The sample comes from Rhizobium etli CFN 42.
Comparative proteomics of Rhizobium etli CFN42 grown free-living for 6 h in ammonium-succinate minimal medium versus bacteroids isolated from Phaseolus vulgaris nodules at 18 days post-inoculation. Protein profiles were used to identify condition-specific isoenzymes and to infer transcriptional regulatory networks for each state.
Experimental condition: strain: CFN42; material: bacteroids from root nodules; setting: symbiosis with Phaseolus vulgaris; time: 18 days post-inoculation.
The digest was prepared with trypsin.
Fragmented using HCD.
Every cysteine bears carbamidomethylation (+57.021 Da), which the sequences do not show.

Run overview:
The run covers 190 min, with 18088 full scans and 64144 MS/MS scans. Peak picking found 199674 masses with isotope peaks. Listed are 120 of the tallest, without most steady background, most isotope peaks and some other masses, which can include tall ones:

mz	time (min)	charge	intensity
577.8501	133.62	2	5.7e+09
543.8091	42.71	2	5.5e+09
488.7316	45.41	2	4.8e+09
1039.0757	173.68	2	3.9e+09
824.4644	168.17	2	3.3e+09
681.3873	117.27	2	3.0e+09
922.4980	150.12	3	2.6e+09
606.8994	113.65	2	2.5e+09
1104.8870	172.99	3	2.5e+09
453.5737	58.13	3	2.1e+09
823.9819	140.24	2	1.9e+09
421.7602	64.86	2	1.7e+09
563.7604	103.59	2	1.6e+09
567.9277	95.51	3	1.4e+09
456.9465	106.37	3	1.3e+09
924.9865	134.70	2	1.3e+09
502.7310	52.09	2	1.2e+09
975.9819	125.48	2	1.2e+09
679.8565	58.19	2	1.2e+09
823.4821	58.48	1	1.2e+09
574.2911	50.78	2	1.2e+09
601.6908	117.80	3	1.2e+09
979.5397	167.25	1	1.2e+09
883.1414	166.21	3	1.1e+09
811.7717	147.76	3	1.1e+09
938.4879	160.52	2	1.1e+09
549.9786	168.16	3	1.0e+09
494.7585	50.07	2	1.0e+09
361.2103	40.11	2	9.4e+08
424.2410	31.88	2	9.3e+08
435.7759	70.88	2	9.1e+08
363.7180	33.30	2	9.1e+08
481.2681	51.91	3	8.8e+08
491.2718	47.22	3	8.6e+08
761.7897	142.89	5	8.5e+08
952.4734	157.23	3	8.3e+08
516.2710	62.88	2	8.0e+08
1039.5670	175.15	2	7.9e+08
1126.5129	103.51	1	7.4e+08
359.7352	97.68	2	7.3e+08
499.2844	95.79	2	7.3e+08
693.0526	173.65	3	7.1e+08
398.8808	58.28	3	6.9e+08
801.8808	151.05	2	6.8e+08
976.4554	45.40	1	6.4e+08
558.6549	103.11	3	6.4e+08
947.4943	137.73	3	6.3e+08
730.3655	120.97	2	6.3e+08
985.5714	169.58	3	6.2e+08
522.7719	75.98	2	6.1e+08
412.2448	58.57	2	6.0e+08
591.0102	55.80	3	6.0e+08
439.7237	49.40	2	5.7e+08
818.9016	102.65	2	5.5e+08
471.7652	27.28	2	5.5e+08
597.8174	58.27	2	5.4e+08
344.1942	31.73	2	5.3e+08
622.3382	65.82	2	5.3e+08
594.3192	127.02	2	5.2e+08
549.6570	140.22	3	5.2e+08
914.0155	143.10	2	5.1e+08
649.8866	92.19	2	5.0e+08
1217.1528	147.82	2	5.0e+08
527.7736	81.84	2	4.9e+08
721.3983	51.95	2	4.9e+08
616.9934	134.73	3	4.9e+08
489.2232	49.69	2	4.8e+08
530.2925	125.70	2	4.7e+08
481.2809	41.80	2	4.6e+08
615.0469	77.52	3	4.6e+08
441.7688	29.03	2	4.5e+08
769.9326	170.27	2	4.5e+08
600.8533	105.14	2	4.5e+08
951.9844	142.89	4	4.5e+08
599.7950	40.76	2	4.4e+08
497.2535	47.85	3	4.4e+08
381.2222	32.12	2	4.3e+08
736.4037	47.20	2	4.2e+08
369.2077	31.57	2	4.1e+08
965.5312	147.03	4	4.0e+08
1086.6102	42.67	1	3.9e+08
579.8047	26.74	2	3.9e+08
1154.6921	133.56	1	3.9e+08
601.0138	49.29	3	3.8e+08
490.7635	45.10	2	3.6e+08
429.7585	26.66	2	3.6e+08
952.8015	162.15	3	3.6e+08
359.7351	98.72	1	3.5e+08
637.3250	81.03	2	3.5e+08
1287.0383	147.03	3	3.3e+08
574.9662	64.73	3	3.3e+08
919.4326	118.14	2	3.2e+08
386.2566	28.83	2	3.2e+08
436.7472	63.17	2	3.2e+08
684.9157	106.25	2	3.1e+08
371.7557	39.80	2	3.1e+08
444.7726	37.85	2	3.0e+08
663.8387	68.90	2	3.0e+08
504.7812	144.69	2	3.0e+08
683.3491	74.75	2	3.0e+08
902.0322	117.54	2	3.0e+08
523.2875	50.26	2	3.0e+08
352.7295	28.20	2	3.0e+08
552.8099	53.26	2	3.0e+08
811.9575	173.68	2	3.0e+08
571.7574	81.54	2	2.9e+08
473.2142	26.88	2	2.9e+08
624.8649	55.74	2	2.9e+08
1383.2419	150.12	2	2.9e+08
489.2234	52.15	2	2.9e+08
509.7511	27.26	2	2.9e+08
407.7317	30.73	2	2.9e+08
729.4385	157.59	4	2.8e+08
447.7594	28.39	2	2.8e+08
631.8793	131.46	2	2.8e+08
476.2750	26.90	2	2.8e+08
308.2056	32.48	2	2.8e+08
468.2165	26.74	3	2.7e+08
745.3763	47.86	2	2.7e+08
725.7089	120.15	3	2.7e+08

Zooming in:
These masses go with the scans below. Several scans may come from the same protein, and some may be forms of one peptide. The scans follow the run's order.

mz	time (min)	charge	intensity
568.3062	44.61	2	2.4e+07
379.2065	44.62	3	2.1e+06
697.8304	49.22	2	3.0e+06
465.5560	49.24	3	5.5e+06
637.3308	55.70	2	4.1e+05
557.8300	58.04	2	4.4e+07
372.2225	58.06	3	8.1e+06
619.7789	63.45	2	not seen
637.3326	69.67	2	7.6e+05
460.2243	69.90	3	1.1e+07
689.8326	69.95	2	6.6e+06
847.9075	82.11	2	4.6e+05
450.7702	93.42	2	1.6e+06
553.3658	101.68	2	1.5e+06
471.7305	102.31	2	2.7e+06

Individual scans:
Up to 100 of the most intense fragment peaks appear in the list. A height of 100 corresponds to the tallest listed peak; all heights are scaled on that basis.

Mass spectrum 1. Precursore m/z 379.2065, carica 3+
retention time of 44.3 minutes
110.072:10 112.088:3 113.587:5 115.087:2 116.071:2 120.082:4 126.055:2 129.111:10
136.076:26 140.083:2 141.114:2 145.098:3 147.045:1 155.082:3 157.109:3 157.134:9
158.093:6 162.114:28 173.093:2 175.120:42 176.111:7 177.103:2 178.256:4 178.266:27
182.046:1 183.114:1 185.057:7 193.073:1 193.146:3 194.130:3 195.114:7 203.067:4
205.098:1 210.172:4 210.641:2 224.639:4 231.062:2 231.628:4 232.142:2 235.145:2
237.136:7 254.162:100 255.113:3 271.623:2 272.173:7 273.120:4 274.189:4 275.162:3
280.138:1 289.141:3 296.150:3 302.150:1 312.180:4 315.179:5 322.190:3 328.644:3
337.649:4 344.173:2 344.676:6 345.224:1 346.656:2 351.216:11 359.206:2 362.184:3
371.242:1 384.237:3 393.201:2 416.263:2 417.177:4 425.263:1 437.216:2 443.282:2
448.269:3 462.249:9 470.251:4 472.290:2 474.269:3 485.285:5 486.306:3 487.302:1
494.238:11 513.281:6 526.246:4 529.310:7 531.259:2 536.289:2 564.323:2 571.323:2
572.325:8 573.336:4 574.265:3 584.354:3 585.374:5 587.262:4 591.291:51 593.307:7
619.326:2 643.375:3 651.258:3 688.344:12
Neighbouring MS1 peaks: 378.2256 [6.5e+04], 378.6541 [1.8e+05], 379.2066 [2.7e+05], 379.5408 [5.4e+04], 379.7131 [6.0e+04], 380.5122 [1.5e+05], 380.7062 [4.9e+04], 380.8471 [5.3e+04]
Explained peaks:
- 175.120: y1 +R
- 437.216: y3 +FD
- 494.238: y4 +G
- 591.291: y5 +P
- 296.150: y5²⁺
- 688.344: y6 +P
- 344.676: y6²⁺
- 393.201: y7²⁺ +P
- 254.162: b2 +RP
- 351.216: b3 +P
- 176.111: b3²⁺
- 448.269: b4 +P
- 224.639: b4²⁺
- 157.109: y1-H2O
- 158.093: y1-NH3
- 273.120: y2-NH3
- 574.265: y5-NH3
- 237.136: b2-NH3
- 155.082: internal PG
- 177.103: internal GF-CO
- 195.114: internal PP
- 205.098: internal GF
- 302.150: internal PGF
- 417.177: internal PGFD
- 593.307: internal PPPPGF
- 112.088: immonium R-NH3
- 120.082: immonium F
Best match: RPPPPPGFDR
Estimated probability: 99%
Other candidates: none in contention
From: Antifreeze protein (NXC12_CH03046, A0AAN1EKN5)

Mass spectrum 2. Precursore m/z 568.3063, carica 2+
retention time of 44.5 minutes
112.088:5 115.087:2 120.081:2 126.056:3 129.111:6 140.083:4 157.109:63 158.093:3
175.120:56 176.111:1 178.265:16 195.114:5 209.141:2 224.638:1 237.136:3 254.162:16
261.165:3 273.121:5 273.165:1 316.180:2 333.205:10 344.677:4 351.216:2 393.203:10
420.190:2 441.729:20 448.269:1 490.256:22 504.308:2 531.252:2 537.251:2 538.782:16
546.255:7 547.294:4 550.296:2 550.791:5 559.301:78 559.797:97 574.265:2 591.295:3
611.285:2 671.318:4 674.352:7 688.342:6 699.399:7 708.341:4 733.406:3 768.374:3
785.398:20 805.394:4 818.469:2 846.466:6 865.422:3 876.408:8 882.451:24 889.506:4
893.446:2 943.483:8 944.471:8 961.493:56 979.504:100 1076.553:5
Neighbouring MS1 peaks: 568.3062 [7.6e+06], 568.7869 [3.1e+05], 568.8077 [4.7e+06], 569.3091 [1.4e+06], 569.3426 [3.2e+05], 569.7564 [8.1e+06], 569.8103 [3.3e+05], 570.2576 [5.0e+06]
Same neutral mass as scan 1, in a different charge state and at about the same time. The peaks in common include scan 1's b2, b3, b4, y1, y5, y6, y6²⁺ and y7²⁺.
Explained peaks:
- 175.120: y1 +R
- 591.295: y5
- 688.342: y6 +P
- 344.677: y6²⁺
- 785.398: y7 +P
- 393.203: y7²⁺
- 882.451: y8 +P
- 441.729: y8²⁺
- 979.504: y9 +P
- 490.256: y9²⁺
- 254.162: b2 +RP
- 351.216: b3 +P
- 448.269: b4 +P
- 273.165: b5²⁺ +P
- 699.399: b7 +PG
- 846.466: b8 +F
- 961.493: b9 +D
- 157.109: y1-H2O
- 158.093: y1-NH3
- 273.121: y2-NH3
- 420.190: y3-NH3
- 574.265: y5-NH3
- 671.318: y6-NH3
- 768.374: y7-NH3
- 865.422: y8-NH3
- 237.136: b2-NH3
- 333.205: b3-H2O
- 943.483: b9-H2O
- 944.471: b9-NH3
- 818.469: a8
- 559.301: precursor-H2O²⁺
- 559.797: precursor-NH3²⁺
- 195.114: internal PP
- 611.285: internal PPPGFD
- 112.088: immonium R-NH3
- 120.081: immonium F
Best match: RPPPPPGFDR
Estimated probability: 99%
Other candidates: none in contention
From: Antifreeze protein (NXC12_CH03046, A0AAN1EKN5)

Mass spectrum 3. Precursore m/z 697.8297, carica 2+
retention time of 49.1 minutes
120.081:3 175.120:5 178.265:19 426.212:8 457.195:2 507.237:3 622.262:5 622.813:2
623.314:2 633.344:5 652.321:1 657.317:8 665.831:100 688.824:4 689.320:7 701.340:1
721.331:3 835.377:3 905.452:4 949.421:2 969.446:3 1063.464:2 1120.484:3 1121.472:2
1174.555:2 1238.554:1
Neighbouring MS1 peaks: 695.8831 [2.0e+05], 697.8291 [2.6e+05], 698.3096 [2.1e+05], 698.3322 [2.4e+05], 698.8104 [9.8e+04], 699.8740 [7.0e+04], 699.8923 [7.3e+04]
Explained peaks:
- 175.120: y1 +R
- 969.446: y8
- 1238.554: y11 +GPD
- 426.212: b4
- 1121.472: b10
- 905.452: y8-CH4SO
- 1174.555: y11-CH4SO
- 665.831: precursor-CH4SO²⁺
- 688.824: precursor-H2O²⁺
- 689.320: precursor-NH3²⁺
- 120.081: immonium F
Best match: RGPDEM[Oxidation]SFANVR
Estimated probability: 90%
Other candidates: none in contention
From: Antifreeze protein (NXC12_CH03046, A0AAN1EKN5)
Likely also present: AGFGNNNVDTCAR (2+, m/z 698.31): y4 507.237, y5 622.262, y6 721.331, y7 835.377, y8 949.421, y9 1063.464, y10 1120.484

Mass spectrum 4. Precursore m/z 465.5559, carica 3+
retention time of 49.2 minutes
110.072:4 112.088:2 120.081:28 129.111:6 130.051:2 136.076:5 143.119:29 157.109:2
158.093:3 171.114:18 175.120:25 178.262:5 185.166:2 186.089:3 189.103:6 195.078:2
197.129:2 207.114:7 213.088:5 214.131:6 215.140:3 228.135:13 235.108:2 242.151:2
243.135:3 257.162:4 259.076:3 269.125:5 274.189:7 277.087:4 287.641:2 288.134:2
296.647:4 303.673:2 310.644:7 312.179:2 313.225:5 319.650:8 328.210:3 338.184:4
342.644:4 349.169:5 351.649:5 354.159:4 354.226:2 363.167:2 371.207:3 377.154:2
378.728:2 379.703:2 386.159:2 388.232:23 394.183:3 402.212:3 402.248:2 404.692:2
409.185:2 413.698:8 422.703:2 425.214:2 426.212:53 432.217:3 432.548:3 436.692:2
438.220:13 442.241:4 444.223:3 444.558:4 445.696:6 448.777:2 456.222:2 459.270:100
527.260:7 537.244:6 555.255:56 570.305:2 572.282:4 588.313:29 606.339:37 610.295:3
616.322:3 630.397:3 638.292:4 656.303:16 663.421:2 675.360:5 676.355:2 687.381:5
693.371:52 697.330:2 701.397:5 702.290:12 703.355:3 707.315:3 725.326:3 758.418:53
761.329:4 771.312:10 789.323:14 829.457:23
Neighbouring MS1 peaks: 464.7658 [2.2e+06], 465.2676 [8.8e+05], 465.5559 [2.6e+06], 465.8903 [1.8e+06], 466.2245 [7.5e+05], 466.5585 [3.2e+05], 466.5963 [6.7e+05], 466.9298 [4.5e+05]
Explained peaks:
- 175.120: y1 +R
- 274.189: y2 +V
- 388.232: y3 +N
- 459.270: y4 +A
- 606.339: y5 +F
- 303.673: y5²⁺
- 693.371: y6 +S
- 214.131: b2 +RG
- 426.212: b4 +PD
- 555.255: b5 +E
- 702.290: b6 +M[Oxidation]
- 351.649: b6²⁺
- 789.323: b7 +S
- 157.109: y1-H2O
- 158.093: y1-NH3
- 257.162: y2-NH3
- 371.207: y3-NH3
- 442.241: y4-NH3
- 675.360: y6-H2O
- 338.184: y6-H2O²⁺
- 409.185: b4-NH3
- 537.244: b5-H2O
- 269.125: b5-H2O²⁺
- 638.292: b6-CH4SO
- 342.644: b6-H2O²⁺
- 725.326: b7-CH4SO
- 771.312: b7-H2O
- 386.159: b7-H2O²⁺
- 527.260: a5
- 761.329: a7
- 444.223: precursor-CH4SO³⁺
- 186.089: internal AN
- 207.114: internal SF-CO
- 213.088: internal PD
- 235.108: internal SF
- 259.076: internal EM[Oxidation]-H2O
- 277.087: internal EM[Oxidation]
- 112.088: immonium R-NH3
- 120.081: immonium F
- 444.558: precursor-CH4SO³⁺+i
Best match: RGPDEM[Oxidation]SFANVR
Estimated probability: 99%
Other candidates: none in contention
From: Antifreeze protein (NXC12_CH03046, A0AAN1EKN5)
Likely also present: VAGLEGQVR (2+, m/z 464.77): b2 171.114, b3 228.135, y3 402.248, y5 588.313, y6 701.397, y7 758.418, y8 829.457

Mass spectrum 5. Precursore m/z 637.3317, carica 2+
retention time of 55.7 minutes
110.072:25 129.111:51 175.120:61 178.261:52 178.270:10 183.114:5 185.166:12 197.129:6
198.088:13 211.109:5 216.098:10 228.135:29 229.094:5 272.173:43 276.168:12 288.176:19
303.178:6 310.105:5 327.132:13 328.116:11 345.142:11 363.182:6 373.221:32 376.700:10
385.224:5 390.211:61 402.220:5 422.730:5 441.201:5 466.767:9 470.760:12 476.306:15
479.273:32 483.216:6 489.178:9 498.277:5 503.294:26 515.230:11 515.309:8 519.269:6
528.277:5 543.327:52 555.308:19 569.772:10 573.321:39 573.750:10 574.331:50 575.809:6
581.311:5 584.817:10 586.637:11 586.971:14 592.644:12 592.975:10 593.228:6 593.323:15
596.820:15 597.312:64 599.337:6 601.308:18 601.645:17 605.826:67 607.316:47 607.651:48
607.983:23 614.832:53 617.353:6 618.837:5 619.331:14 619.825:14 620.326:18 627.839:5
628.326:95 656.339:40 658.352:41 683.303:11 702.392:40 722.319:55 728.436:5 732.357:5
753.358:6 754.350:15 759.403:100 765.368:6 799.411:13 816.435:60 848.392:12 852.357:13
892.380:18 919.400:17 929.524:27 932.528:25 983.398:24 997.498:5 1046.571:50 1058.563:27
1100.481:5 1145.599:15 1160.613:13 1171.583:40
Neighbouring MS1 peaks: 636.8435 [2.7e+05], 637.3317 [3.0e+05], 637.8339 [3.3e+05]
Explained peaks:
- 175.120: y1 +R
- 303.178: y2 +Q
- 390.211: y3 +S
- 503.294: y4 +I
- 574.331: y5 +A
- 702.392: y6 +Q
- 816.435: y7 +N
- 929.524: y8 +L
- 1058.563: y9 +E
- 1145.599: y10 +S
- 216.098: b2 +QS
- 345.142: b3 +E
- 799.411: y7-NH3
- 198.088: b2-H2O
- 327.132: b3-H2O
- 328.116: b3-NH3
- 441.201: b4-NH3
- 683.303: b6-NH3
- 753.358: b7-H2O
- 628.326: precursor-H2O²⁺
Best match: QSELNQAISQR
Estimated probability: 99%
Other candidates: none in contention
From: DNA recombination protein RmuC homolog (RHE_CH00410, Q2KD54)

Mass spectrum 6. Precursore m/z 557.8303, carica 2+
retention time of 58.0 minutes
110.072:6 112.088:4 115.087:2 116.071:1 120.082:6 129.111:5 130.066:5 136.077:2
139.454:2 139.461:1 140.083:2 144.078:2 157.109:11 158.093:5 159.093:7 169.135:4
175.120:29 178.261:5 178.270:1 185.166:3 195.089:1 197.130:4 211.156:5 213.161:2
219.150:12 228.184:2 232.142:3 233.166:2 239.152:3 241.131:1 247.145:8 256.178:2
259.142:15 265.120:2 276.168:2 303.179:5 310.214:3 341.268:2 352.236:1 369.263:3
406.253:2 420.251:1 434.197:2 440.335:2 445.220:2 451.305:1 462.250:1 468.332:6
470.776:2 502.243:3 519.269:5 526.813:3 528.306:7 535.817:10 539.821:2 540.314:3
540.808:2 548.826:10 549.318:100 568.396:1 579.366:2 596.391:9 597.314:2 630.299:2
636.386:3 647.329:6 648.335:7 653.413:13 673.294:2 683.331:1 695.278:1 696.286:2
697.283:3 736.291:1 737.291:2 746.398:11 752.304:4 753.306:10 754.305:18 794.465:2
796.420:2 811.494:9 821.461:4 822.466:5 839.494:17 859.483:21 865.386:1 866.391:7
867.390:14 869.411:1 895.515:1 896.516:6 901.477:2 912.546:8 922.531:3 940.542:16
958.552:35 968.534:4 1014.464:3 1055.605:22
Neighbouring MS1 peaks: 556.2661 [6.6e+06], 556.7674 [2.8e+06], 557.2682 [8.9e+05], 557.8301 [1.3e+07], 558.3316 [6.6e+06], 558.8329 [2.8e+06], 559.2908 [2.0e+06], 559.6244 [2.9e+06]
Explained peaks:
- 175.120: y1 +R
- 276.168: y2 +T
- 462.250: y3 +W
- 519.269: y4 +G
- 647.329: y5 +Q
- 746.398: y6 +V
- 859.483: y7 +I
- 958.552: y8 +V
- 256.178: b2 +RV
- 369.263: b3 +I
- 468.332: b4 +V
- 596.391: b5 +Q
- 653.413: b6 +G
- 839.494: b7 +W
- 420.251: b7²⁺
- 940.542: b8 +T
- 470.776: b8²⁺
- 157.109: y1-H2O
- 158.093: y1-NH3
- 259.142: y2-NH3
- 445.220: y3-NH3
- 502.243: y4-NH3
- 630.299: y5-NH3
- 239.152: b2-NH3
- 352.236: b3-NH3
- 451.305: b4-NH3
- 579.366: b5-NH3
- 636.386: b6-NH3
- 822.466: b7-NH3
- 922.531: b8-H2O
- 228.184: a2
- 341.268: a3
- 440.335: a4
- 568.396: a5
- 811.494: a7
- 912.546: a8
- 548.826: precursor-H2O²⁺
- 549.318: precursor-NH3²⁺
- 185.166: internal VI-CO
- 213.161: internal VI
- 112.088: immonium R-NH3
- 159.093: immonium W
Best match: RVIVQGWTR
Estimated probability: 99%
Other candidates: none in contention
From: Antifreeze protein (NXC12_CH03046, A0AAN1EKN5)

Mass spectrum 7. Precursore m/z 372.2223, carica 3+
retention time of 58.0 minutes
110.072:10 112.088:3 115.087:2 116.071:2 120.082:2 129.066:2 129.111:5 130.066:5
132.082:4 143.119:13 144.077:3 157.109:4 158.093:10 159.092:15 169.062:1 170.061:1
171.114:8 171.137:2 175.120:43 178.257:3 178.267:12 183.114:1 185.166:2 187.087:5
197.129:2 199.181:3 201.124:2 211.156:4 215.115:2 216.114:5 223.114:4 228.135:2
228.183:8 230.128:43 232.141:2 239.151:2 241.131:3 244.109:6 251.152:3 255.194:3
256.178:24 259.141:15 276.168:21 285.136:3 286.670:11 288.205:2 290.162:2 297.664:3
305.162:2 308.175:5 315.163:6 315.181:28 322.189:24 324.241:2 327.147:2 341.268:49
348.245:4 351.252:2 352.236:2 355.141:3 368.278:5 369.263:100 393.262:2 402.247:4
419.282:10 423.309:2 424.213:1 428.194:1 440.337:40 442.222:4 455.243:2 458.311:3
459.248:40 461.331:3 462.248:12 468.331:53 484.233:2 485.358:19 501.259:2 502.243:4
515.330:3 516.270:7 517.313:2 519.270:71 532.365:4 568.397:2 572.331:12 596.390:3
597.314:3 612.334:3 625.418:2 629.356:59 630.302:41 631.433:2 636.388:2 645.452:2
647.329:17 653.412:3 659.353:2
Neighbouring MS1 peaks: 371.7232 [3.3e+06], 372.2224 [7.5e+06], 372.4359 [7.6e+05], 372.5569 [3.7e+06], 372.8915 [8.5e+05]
Same neutral mass as scan 6, in a different charge state and at about the same time. The peaks in common include scan 6's b4, b5, b6, y1, y2, y3, y4 and y5.
Explained peaks:
- 175.120: y1 +R
- 276.168: y2 +T
- 462.248: y3 +W
- 519.270: y4 +G
- 647.329: y5 +Q
- 256.178: b2 +RV
- 369.263: b3 +I
- 468.331: b4 +V
- 596.390: b5 +Q
- 653.412: b6 +G
- 157.109: y1-H2O
- 158.093: y1-NH3
- 259.141: y2-NH3
- 223.114: y3-NH3²⁺
- 501.259: y4-H2O
- 502.243: y4-NH3
- 630.302: y5-NH3
- 315.163: y5-H2O²⁺
- 239.151: b2-NH3
- 351.252: b3-H2O
- 352.236: b3-NH3
- 636.388: b6-NH3
- 228.183: a2
- 341.268: a3
- 440.337: a4
- 568.397: a5
- 625.418: a6
- 216.114: internal GW-CO
- 228.135: internal VQ
- 244.109: internal GW
- 112.088: immonium R-NH3
- 159.092: immonium W
Best match: RVIVQGWTR
Estimated probability: 99%
Other candidates: none in contention
From: Antifreeze protein (NXC12_CH03046, A0AAN1EKN5)

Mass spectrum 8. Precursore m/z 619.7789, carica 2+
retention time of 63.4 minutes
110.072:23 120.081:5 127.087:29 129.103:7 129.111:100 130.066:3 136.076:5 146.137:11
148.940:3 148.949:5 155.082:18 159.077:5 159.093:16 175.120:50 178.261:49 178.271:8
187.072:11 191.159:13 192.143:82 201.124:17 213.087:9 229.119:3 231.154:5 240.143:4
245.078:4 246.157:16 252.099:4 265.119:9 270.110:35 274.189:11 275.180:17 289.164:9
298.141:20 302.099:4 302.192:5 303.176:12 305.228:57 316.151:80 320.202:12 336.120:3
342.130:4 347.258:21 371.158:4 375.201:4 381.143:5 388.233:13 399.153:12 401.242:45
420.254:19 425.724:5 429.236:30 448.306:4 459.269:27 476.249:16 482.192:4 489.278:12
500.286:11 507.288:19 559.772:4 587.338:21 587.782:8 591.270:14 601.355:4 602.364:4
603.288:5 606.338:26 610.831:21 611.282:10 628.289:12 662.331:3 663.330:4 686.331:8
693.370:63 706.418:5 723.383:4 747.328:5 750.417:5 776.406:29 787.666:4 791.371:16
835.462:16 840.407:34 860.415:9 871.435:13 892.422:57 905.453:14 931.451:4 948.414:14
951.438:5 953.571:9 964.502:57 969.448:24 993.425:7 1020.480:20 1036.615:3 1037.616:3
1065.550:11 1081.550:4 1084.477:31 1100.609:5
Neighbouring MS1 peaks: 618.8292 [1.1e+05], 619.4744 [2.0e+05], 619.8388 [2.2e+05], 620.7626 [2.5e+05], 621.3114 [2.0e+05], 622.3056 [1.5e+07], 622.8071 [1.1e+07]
Against scan 3, this peptide measures about 156.10 Da lighter. The peaks in common include that scan's y1 and y8. Moved by the same mass: scan 3's b4 to 270.110 (b3 here).
Explained peaks:
- 175.120: y1 +R
- 274.189: y2 +V
- 388.233: y3 +N
- 459.269: y4 +A
- 606.338: y5 +F
- 693.370: y6 +S
- 840.407: y7 +M[Oxidation]
- 969.448: y8 +E
- 1084.477: y9 +D
- 591.270: y10²⁺ +P
- 155.082: b2 +GP
- 270.110: b3 +D
- 399.153: b4 +E
- 776.406: y7-CH4SO
- 905.453: y8-CH4SO
- 951.438: y8-H2O
- 1020.480: y9-CH4SO
- 252.099: b3-H2O
- 381.143: b4-H2O
- 482.192: b5-CH4SO
- 127.087: a2
- 371.158: a4
- 587.782: precursor-CH4SO²⁺
- 342.130: internal PDE
- 120.081: immonium F
Best match: GPDEM[Oxidation]SFANVR
Estimated probability: 99%
Other candidates: none in contention
From: Antifreeze protein (NXC12_CH03046, A0AAN1EKN5)

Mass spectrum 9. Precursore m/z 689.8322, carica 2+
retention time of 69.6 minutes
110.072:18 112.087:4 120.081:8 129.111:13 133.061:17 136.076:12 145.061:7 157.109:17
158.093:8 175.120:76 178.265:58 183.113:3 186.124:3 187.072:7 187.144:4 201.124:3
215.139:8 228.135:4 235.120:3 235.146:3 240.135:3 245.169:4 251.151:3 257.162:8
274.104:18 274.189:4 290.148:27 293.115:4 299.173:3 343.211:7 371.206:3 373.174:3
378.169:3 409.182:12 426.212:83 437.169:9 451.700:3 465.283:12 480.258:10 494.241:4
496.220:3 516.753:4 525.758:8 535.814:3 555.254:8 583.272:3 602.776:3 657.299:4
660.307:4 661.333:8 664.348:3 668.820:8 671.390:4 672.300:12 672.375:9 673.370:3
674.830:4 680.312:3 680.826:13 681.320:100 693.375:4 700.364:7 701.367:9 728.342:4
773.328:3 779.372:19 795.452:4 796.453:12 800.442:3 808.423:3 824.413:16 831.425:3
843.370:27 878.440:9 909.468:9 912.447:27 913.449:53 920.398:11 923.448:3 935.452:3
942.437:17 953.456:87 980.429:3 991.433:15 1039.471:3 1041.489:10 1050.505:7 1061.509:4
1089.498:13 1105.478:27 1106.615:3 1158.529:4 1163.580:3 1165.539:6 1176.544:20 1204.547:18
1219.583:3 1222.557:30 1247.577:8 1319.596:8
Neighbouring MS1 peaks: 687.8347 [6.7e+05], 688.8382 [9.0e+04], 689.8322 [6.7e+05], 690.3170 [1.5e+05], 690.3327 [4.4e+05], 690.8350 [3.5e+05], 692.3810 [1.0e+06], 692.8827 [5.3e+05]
Against scan 3, the neutral mass is about 16.00 Da lighter. Recurring here: that scan's b4 and y1. Shifted by that mass: scan 3's b10 to 1105.478, y8 to 953.456, y11 to 1222.557.
Explained peaks:
- 175.120: y1 +R
- 274.189: y2 +V
- 693.375: y6
- 824.413: y7 +M
- 953.456: y8 +E
- 1165.539: y10 +PD
- 583.272: y10²⁺
- 1222.557: y11 +G
- 426.212: b4
- 555.254: b5 +E
- 773.328: b7 +MS
- 920.398: b8 +F
- 991.433: b9 +A
- 496.220: b9²⁺
- 1105.478: b10 +N
- 1204.547: b11 +V
- 602.776: b11²⁺
- 157.109: y1-H2O
- 158.093: y1-NH3
- 257.162: y2-NH3
- 371.206: y3-NH3
- 935.452: y8-H2O
- 409.182: b4-NH3
- 451.700: b8-H2O²⁺
- 680.826: precursor-H2O²⁺
- 681.320: precursor-NH3²⁺
- 112.087: immonium R-NH3
- 120.081: immonium F
Best match: RGPDEMSFANVR
Estimated probability: 99%
Other candidates: none in contention
From: Antifreeze protein (NXC12_CH03046, A0AAN1EKN5)

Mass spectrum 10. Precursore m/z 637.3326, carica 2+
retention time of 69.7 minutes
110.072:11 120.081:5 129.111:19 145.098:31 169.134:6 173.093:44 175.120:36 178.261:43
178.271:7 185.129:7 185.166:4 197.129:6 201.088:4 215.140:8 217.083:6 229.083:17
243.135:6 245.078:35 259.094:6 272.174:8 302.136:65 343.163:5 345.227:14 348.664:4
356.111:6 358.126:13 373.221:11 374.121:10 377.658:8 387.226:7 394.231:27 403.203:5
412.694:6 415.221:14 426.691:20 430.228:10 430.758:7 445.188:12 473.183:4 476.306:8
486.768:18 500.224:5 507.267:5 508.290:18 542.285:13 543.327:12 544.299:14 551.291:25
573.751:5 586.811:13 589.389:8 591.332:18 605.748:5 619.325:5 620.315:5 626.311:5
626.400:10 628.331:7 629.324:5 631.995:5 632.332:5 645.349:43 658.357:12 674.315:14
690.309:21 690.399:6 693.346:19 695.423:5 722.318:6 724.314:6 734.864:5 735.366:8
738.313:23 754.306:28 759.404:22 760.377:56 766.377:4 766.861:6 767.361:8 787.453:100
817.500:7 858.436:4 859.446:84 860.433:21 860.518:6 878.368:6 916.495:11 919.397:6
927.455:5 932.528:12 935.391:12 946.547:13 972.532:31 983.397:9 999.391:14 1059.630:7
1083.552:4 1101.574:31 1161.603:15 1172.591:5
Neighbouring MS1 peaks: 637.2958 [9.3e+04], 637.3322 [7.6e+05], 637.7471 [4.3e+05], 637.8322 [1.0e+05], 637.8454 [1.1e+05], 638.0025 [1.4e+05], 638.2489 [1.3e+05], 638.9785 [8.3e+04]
Explained peaks:
- 175.120: y1 +R
- 345.227: y3 +GL
- 508.290: y4 +Y
- 645.349: y5 +H
- 760.377: y6 +D
- 859.446: y7 +V
- 430.228: y7²⁺
- 972.532: y8 +I
- 486.768: y8²⁺
- 1101.574: y9 +E
- 551.291: y9²⁺
- 586.811: y10²⁺ +A
- 173.093: b2 +TA
- 302.136: b3 +E
- 415.221: b4 +I
- 629.324: b6 +VD
- 766.377: b7 +H
- 542.285: y9-H2O²⁺
- 145.098: a2
- 387.226: a4
- 628.331: precursor-H2O²⁺
- 473.183: internal DHYG
- 110.072: immonium H
Best match: TAEIVDHYGLR
Estimated probability: 99%
Other candidates: none in contention
From: Glycolate oxidase subunit D protein (glcD, Q2KC17)

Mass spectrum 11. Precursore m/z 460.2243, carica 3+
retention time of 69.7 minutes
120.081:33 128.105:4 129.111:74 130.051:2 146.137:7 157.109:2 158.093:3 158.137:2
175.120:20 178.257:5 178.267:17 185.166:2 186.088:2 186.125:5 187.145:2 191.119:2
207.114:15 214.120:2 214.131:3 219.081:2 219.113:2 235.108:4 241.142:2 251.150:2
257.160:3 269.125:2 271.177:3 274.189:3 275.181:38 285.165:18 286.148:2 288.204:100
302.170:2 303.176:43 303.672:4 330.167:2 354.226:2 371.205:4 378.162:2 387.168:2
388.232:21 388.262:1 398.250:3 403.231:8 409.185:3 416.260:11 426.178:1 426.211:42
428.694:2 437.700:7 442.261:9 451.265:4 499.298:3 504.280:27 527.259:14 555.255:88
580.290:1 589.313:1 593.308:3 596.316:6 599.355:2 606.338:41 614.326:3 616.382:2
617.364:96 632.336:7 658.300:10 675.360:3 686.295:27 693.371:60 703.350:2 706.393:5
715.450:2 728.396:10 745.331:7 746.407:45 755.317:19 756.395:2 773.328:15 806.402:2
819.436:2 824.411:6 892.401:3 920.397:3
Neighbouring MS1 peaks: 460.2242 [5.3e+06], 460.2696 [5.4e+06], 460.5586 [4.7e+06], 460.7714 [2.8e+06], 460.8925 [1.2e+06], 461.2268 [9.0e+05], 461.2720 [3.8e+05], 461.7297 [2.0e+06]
Same neutral mass as scan 9, in a different charge state and at about the same time. Shared peaks include that scan's b4, b5, b7, b8, y1, y2, y6 and y7.
Explained peaks:
- 175.120: y1 +R
- 274.189: y2 +V
- 388.232: y3 +N
- 606.338: y5 +FA
- 303.672: y5²⁺
- 693.371: y6 +S
- 824.411: y7 +M
- 214.131: b2 +RG
- 426.211: b4 +PD
- 555.255: b5 +E
- 686.295: b6 +M
- 773.328: b7 +S
- 387.168: b7²⁺
- 920.397: b8 +F
- 157.109: y1-H2O
- 158.093: y1-NH3
- 257.160: y2-NH3
- 371.205: y3-NH3
- 589.313: y5-NH3
- 675.360: y6-H2O
- 806.402: y7-H2O
- 409.185: b4-NH3
- 269.125: b5-H2O²⁺
- 755.317: b7-H2O
- 378.162: b7-H2O²⁺
- 527.259: a5
- 658.300: a6
- 745.331: a7
- 892.401: a8
- 120.081: immonium F
Best match: RGPDEMSFANVR
Estimated probability: 99%
Other candidates: none in contention
From: Antifreeze protein (NXC12_CH03046, A0AAN1EKN5)

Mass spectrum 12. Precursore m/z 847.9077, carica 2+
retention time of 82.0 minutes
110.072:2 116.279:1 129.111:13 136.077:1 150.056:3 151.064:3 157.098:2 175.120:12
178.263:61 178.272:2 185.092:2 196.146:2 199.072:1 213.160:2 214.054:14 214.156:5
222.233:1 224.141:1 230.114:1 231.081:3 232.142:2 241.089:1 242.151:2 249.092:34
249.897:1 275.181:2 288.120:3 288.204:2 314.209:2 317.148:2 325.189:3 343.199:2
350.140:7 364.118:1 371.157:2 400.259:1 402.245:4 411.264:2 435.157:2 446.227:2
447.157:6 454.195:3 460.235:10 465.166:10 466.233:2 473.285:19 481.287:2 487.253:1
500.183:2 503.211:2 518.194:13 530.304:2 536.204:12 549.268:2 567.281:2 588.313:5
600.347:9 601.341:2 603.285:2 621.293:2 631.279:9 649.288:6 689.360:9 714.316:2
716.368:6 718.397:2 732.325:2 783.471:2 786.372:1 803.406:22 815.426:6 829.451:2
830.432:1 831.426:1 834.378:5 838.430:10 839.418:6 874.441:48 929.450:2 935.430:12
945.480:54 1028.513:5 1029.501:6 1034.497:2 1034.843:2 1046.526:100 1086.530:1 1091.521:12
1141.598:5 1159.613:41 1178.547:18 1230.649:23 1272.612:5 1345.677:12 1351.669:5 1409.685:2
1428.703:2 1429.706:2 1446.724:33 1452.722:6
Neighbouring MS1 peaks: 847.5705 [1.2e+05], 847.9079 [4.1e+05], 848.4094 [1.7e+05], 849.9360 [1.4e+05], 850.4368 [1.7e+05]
Explained peaks:
- 175.120: y1 +R
- 288.204: y2 +L
- 402.245: y3 +N
- 473.285: y4 +A
- 588.313: y5 +D
- 689.360: y6 +T
- 803.406: y7 +N
- 874.441: y8 +A
- 945.480: y9 +A
- 1046.526: y10 +T
- 1159.613: y11 +L
- 1230.649: y12 +A
- 1345.677: y13 +D
- 1446.724: y14 +T
- 249.092: b2 +TM[Oxidation]
- 350.140: b3 +T
- 465.166: b4 +D
- 536.204: b5 +A
- 649.288: b6 +L
- 786.372: y7-NH3
- 1028.513: y10-H2O
- 1029.501: y10-NH3
- 1141.598: y11-H2O
- 1428.703: y14-H2O
- 1429.706: y14-NH3
- 185.092: b2-CH4SO
- 231.081: b2-H2O
- 447.157: b4-H2O
- 518.194: b5-H2O
- 631.279: b6-H2O
- 732.325: b7-H2O
- 621.293: a6
- 288.120: internal TDA
- 364.118: internal M[Oxidation]TD
- 435.157: internal M[Oxidation]TDA
Best match: TM[Oxidation]TDALTAANTDANLR
Estimated probability: 99%
Other candidates: none in contention
From: Probable enoyl-CoA hydratase protein (RHE_CH00906, Q2KBR9)

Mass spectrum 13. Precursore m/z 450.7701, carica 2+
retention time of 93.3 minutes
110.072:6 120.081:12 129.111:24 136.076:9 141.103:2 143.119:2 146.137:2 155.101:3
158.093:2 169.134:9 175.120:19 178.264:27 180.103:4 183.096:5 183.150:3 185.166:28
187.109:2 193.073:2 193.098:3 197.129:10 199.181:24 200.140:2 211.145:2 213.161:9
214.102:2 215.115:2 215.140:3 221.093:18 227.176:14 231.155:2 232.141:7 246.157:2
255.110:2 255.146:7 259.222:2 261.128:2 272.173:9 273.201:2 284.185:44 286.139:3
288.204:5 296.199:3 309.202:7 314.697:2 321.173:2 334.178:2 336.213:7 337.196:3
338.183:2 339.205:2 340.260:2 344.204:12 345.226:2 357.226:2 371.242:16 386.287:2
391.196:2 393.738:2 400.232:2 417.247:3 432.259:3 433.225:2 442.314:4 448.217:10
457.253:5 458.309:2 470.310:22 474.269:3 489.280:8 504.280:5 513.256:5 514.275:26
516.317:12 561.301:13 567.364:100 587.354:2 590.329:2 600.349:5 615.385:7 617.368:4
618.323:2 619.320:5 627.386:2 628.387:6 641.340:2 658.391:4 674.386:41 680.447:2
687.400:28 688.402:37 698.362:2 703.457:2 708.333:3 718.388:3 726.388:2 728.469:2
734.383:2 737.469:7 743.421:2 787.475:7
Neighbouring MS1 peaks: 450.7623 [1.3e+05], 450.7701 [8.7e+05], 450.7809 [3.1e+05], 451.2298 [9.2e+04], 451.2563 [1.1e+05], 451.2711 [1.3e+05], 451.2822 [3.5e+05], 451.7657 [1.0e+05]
Explained peaks:
- 175.120: y1 +R
- 272.173: y2 +P
- 371.242: y3 +V
- 470.310: y4 +V
- 567.364: y5 +P
- 284.185: y5²⁺
- 680.447: y6 +I
- 737.469: y7 +G
- 221.093: b2 +YG
- 334.178: b3 +I
- 158.093: y1-NH3
- 255.146: y2-NH3
- 193.098: a2
- 296.199: internal PVV
- 136.076: immonium Y
Best match: YGIPVVPR
Estimated probability: 99%
Other candidates: none in contention
From: Glycolate oxidase subunit D protein (glcD, Q2KC17)
Likely also present: RLSIFGSTGSIGR (3+, m/z 450.92): y2 232.141, y3 345.226, b3 357.226, y4 432.259, y5 489.280, y6 590.329, y8 734.383

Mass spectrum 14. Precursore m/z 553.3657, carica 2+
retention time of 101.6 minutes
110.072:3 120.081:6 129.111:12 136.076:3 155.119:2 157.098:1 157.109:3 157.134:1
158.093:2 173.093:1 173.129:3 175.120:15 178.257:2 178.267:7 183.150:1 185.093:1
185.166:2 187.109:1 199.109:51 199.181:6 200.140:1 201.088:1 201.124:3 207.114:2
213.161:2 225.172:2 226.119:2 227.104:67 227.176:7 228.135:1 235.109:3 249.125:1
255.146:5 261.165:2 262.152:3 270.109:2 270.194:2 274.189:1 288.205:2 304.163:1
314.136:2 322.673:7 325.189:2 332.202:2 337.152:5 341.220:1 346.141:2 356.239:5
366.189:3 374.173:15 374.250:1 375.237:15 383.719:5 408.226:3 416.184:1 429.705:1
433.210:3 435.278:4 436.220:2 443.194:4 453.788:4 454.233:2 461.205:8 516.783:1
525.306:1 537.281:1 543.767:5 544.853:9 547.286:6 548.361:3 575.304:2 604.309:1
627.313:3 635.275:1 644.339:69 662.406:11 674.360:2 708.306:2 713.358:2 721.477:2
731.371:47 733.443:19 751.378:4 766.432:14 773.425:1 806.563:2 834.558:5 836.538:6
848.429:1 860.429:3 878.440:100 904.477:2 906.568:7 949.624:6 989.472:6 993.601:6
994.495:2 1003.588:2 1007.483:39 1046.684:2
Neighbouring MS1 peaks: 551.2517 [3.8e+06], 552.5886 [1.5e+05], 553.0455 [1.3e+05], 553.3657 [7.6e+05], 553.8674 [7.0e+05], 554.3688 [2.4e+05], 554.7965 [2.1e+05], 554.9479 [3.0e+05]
Explained peaks:
- 175.120: y1 +R
- 836.538: y8
- 949.624: y9 +L
- 270.194: b2 +RL
- 721.477: b7
- 834.558: b8 +L
- 157.109: y1-H2O
- 158.093: y1-NH3
- 255.146: y2-NH3
- 806.563: a8
- 544.853: precursor-NH3²⁺
Best match: RLPLAVALPR
Estimated probability: 90%
Other candidates: none in contention
From: Glycolate oxidase subunit D protein (glcD, Q2KC17)

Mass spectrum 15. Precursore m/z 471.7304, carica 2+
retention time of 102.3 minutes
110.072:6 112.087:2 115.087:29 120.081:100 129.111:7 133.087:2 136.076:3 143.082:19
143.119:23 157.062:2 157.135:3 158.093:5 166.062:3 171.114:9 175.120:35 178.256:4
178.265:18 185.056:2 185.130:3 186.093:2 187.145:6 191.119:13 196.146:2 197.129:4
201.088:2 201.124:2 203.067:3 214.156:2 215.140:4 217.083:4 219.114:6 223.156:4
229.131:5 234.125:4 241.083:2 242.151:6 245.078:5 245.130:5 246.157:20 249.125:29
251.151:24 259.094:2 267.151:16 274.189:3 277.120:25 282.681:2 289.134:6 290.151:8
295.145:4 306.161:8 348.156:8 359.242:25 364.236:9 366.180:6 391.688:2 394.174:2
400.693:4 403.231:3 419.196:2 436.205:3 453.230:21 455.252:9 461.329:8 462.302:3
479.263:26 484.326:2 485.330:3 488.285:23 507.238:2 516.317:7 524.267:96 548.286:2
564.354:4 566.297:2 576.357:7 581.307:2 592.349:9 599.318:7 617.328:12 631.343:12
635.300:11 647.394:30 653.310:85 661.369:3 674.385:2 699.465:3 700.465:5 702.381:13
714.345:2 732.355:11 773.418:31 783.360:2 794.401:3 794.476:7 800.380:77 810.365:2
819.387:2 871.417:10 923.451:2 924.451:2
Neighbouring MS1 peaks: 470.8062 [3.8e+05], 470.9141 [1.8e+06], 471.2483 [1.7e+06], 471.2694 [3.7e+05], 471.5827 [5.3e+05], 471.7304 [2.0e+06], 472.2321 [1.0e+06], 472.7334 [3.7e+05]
Explained peaks:
- 175.120: y1 +R
- 306.161: y2 +M
- 453.230: y3 +F
- 524.267: y4 +A
- 653.310: y5 +E
- 800.380: y6 +F
- 400.693: y6²⁺
- 871.417: y7 +A
- 143.082: b2 +AA
- 290.151: b3 +F
- 419.196: b4 +E
- 158.093: y1-NH3
- 289.134: y2-NH3
- 507.238: y4-NH3
- 635.300: y5-H2O
- 783.360: y6-NH3
- 391.688: y6-H2O²⁺
- 115.087: a2
- 191.119: internal AF-CO
- 201.088: internal EA
- 219.114: internal AF
- 249.125: internal FE-CO
- 277.120: internal FE
- 348.156: internal AFE
- 112.087: immonium R-NH3
- 120.081: immonium F
Best match: AAFEAFMR
Estimated probability: 99%
Other candidates: none in contention
From: Probable enoyl-CoA hydratase protein (RHE_CH00906, Q2KBR9)
Likely also present: LHLDISDEELAR (3+, m/z 470.91): y2 246.157, b2 251.151, y3 359.242, b3 364.236, b4 479.263, y4 488.285, b5 592.349, y5 617.328, y6 732.355, y7 819.387, b8 923.451

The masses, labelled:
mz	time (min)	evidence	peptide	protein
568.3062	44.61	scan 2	RPPPPPGFDR	Antifreeze protein (A0AAN1EKN5)
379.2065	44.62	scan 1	RPPPPPGFDR	Antifreeze protein (A0AAN1EKN5)
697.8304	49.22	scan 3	RGPDEM[Oxidation]SFANVR	Antifreeze protein (A0AAN1EKN5)
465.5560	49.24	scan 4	RGPDEM[Oxidation]SFANVR	Antifreeze protein (A0AAN1EKN5)
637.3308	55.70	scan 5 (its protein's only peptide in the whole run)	QSELNQAISQR	DNA recombination protein RmuC homolog (Q2KD54) (rests on one peptide)
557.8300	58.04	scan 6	RVIVQGWTR	Antifreeze protein (A0AAN1EKN5)
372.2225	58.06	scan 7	RVIVQGWTR	Antifreeze protein (A0AAN1EKN5)
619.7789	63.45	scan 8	GPDEM[Oxidation]SFANVR	Antifreeze protein (A0AAN1EKN5)
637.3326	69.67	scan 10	TAEIVDHYGLR	glcD
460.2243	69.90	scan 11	RGPDEMSFANVR	Antifreeze protein (A0AAN1EKN5)
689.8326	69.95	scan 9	RGPDEMSFANVR	Antifreeze protein (A0AAN1EKN5)
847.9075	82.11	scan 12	TM[Oxidation]TDALTAANTDANLR	Probable enoyl-CoA hydratase protein (Q2KBR9)
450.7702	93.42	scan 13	YGIPVVPR	glcD
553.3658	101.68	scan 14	RLPLAVALPR	glcD
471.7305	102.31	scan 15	AAFEAFMR	Probable enoyl-CoA hydratase protein (Q2KBR9)

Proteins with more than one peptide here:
- Scans 1, 2, 3, 4, 6, 7, 8, 9 and 11: 4 peptides of Antifreeze protein (NXC12_CH03046, A0AAN1EKN5). These scans cover residues 47-56 and 88-108 of its 115 residues.
- Scans 10, 13 and 14: 3 peptides of Glycolate oxidase subunit D protein (glcD, Q2KC17). These scans cover residues 54-63, 78-85 and 369-379 of its 479 residues.
- Scans 12 and 15: 2 peptides of Probable enoyl-CoA hydratase protein (RHE_CH00906, Q2KBR9). These scans cover residues 37-52 and 242-249 of its 250 residues.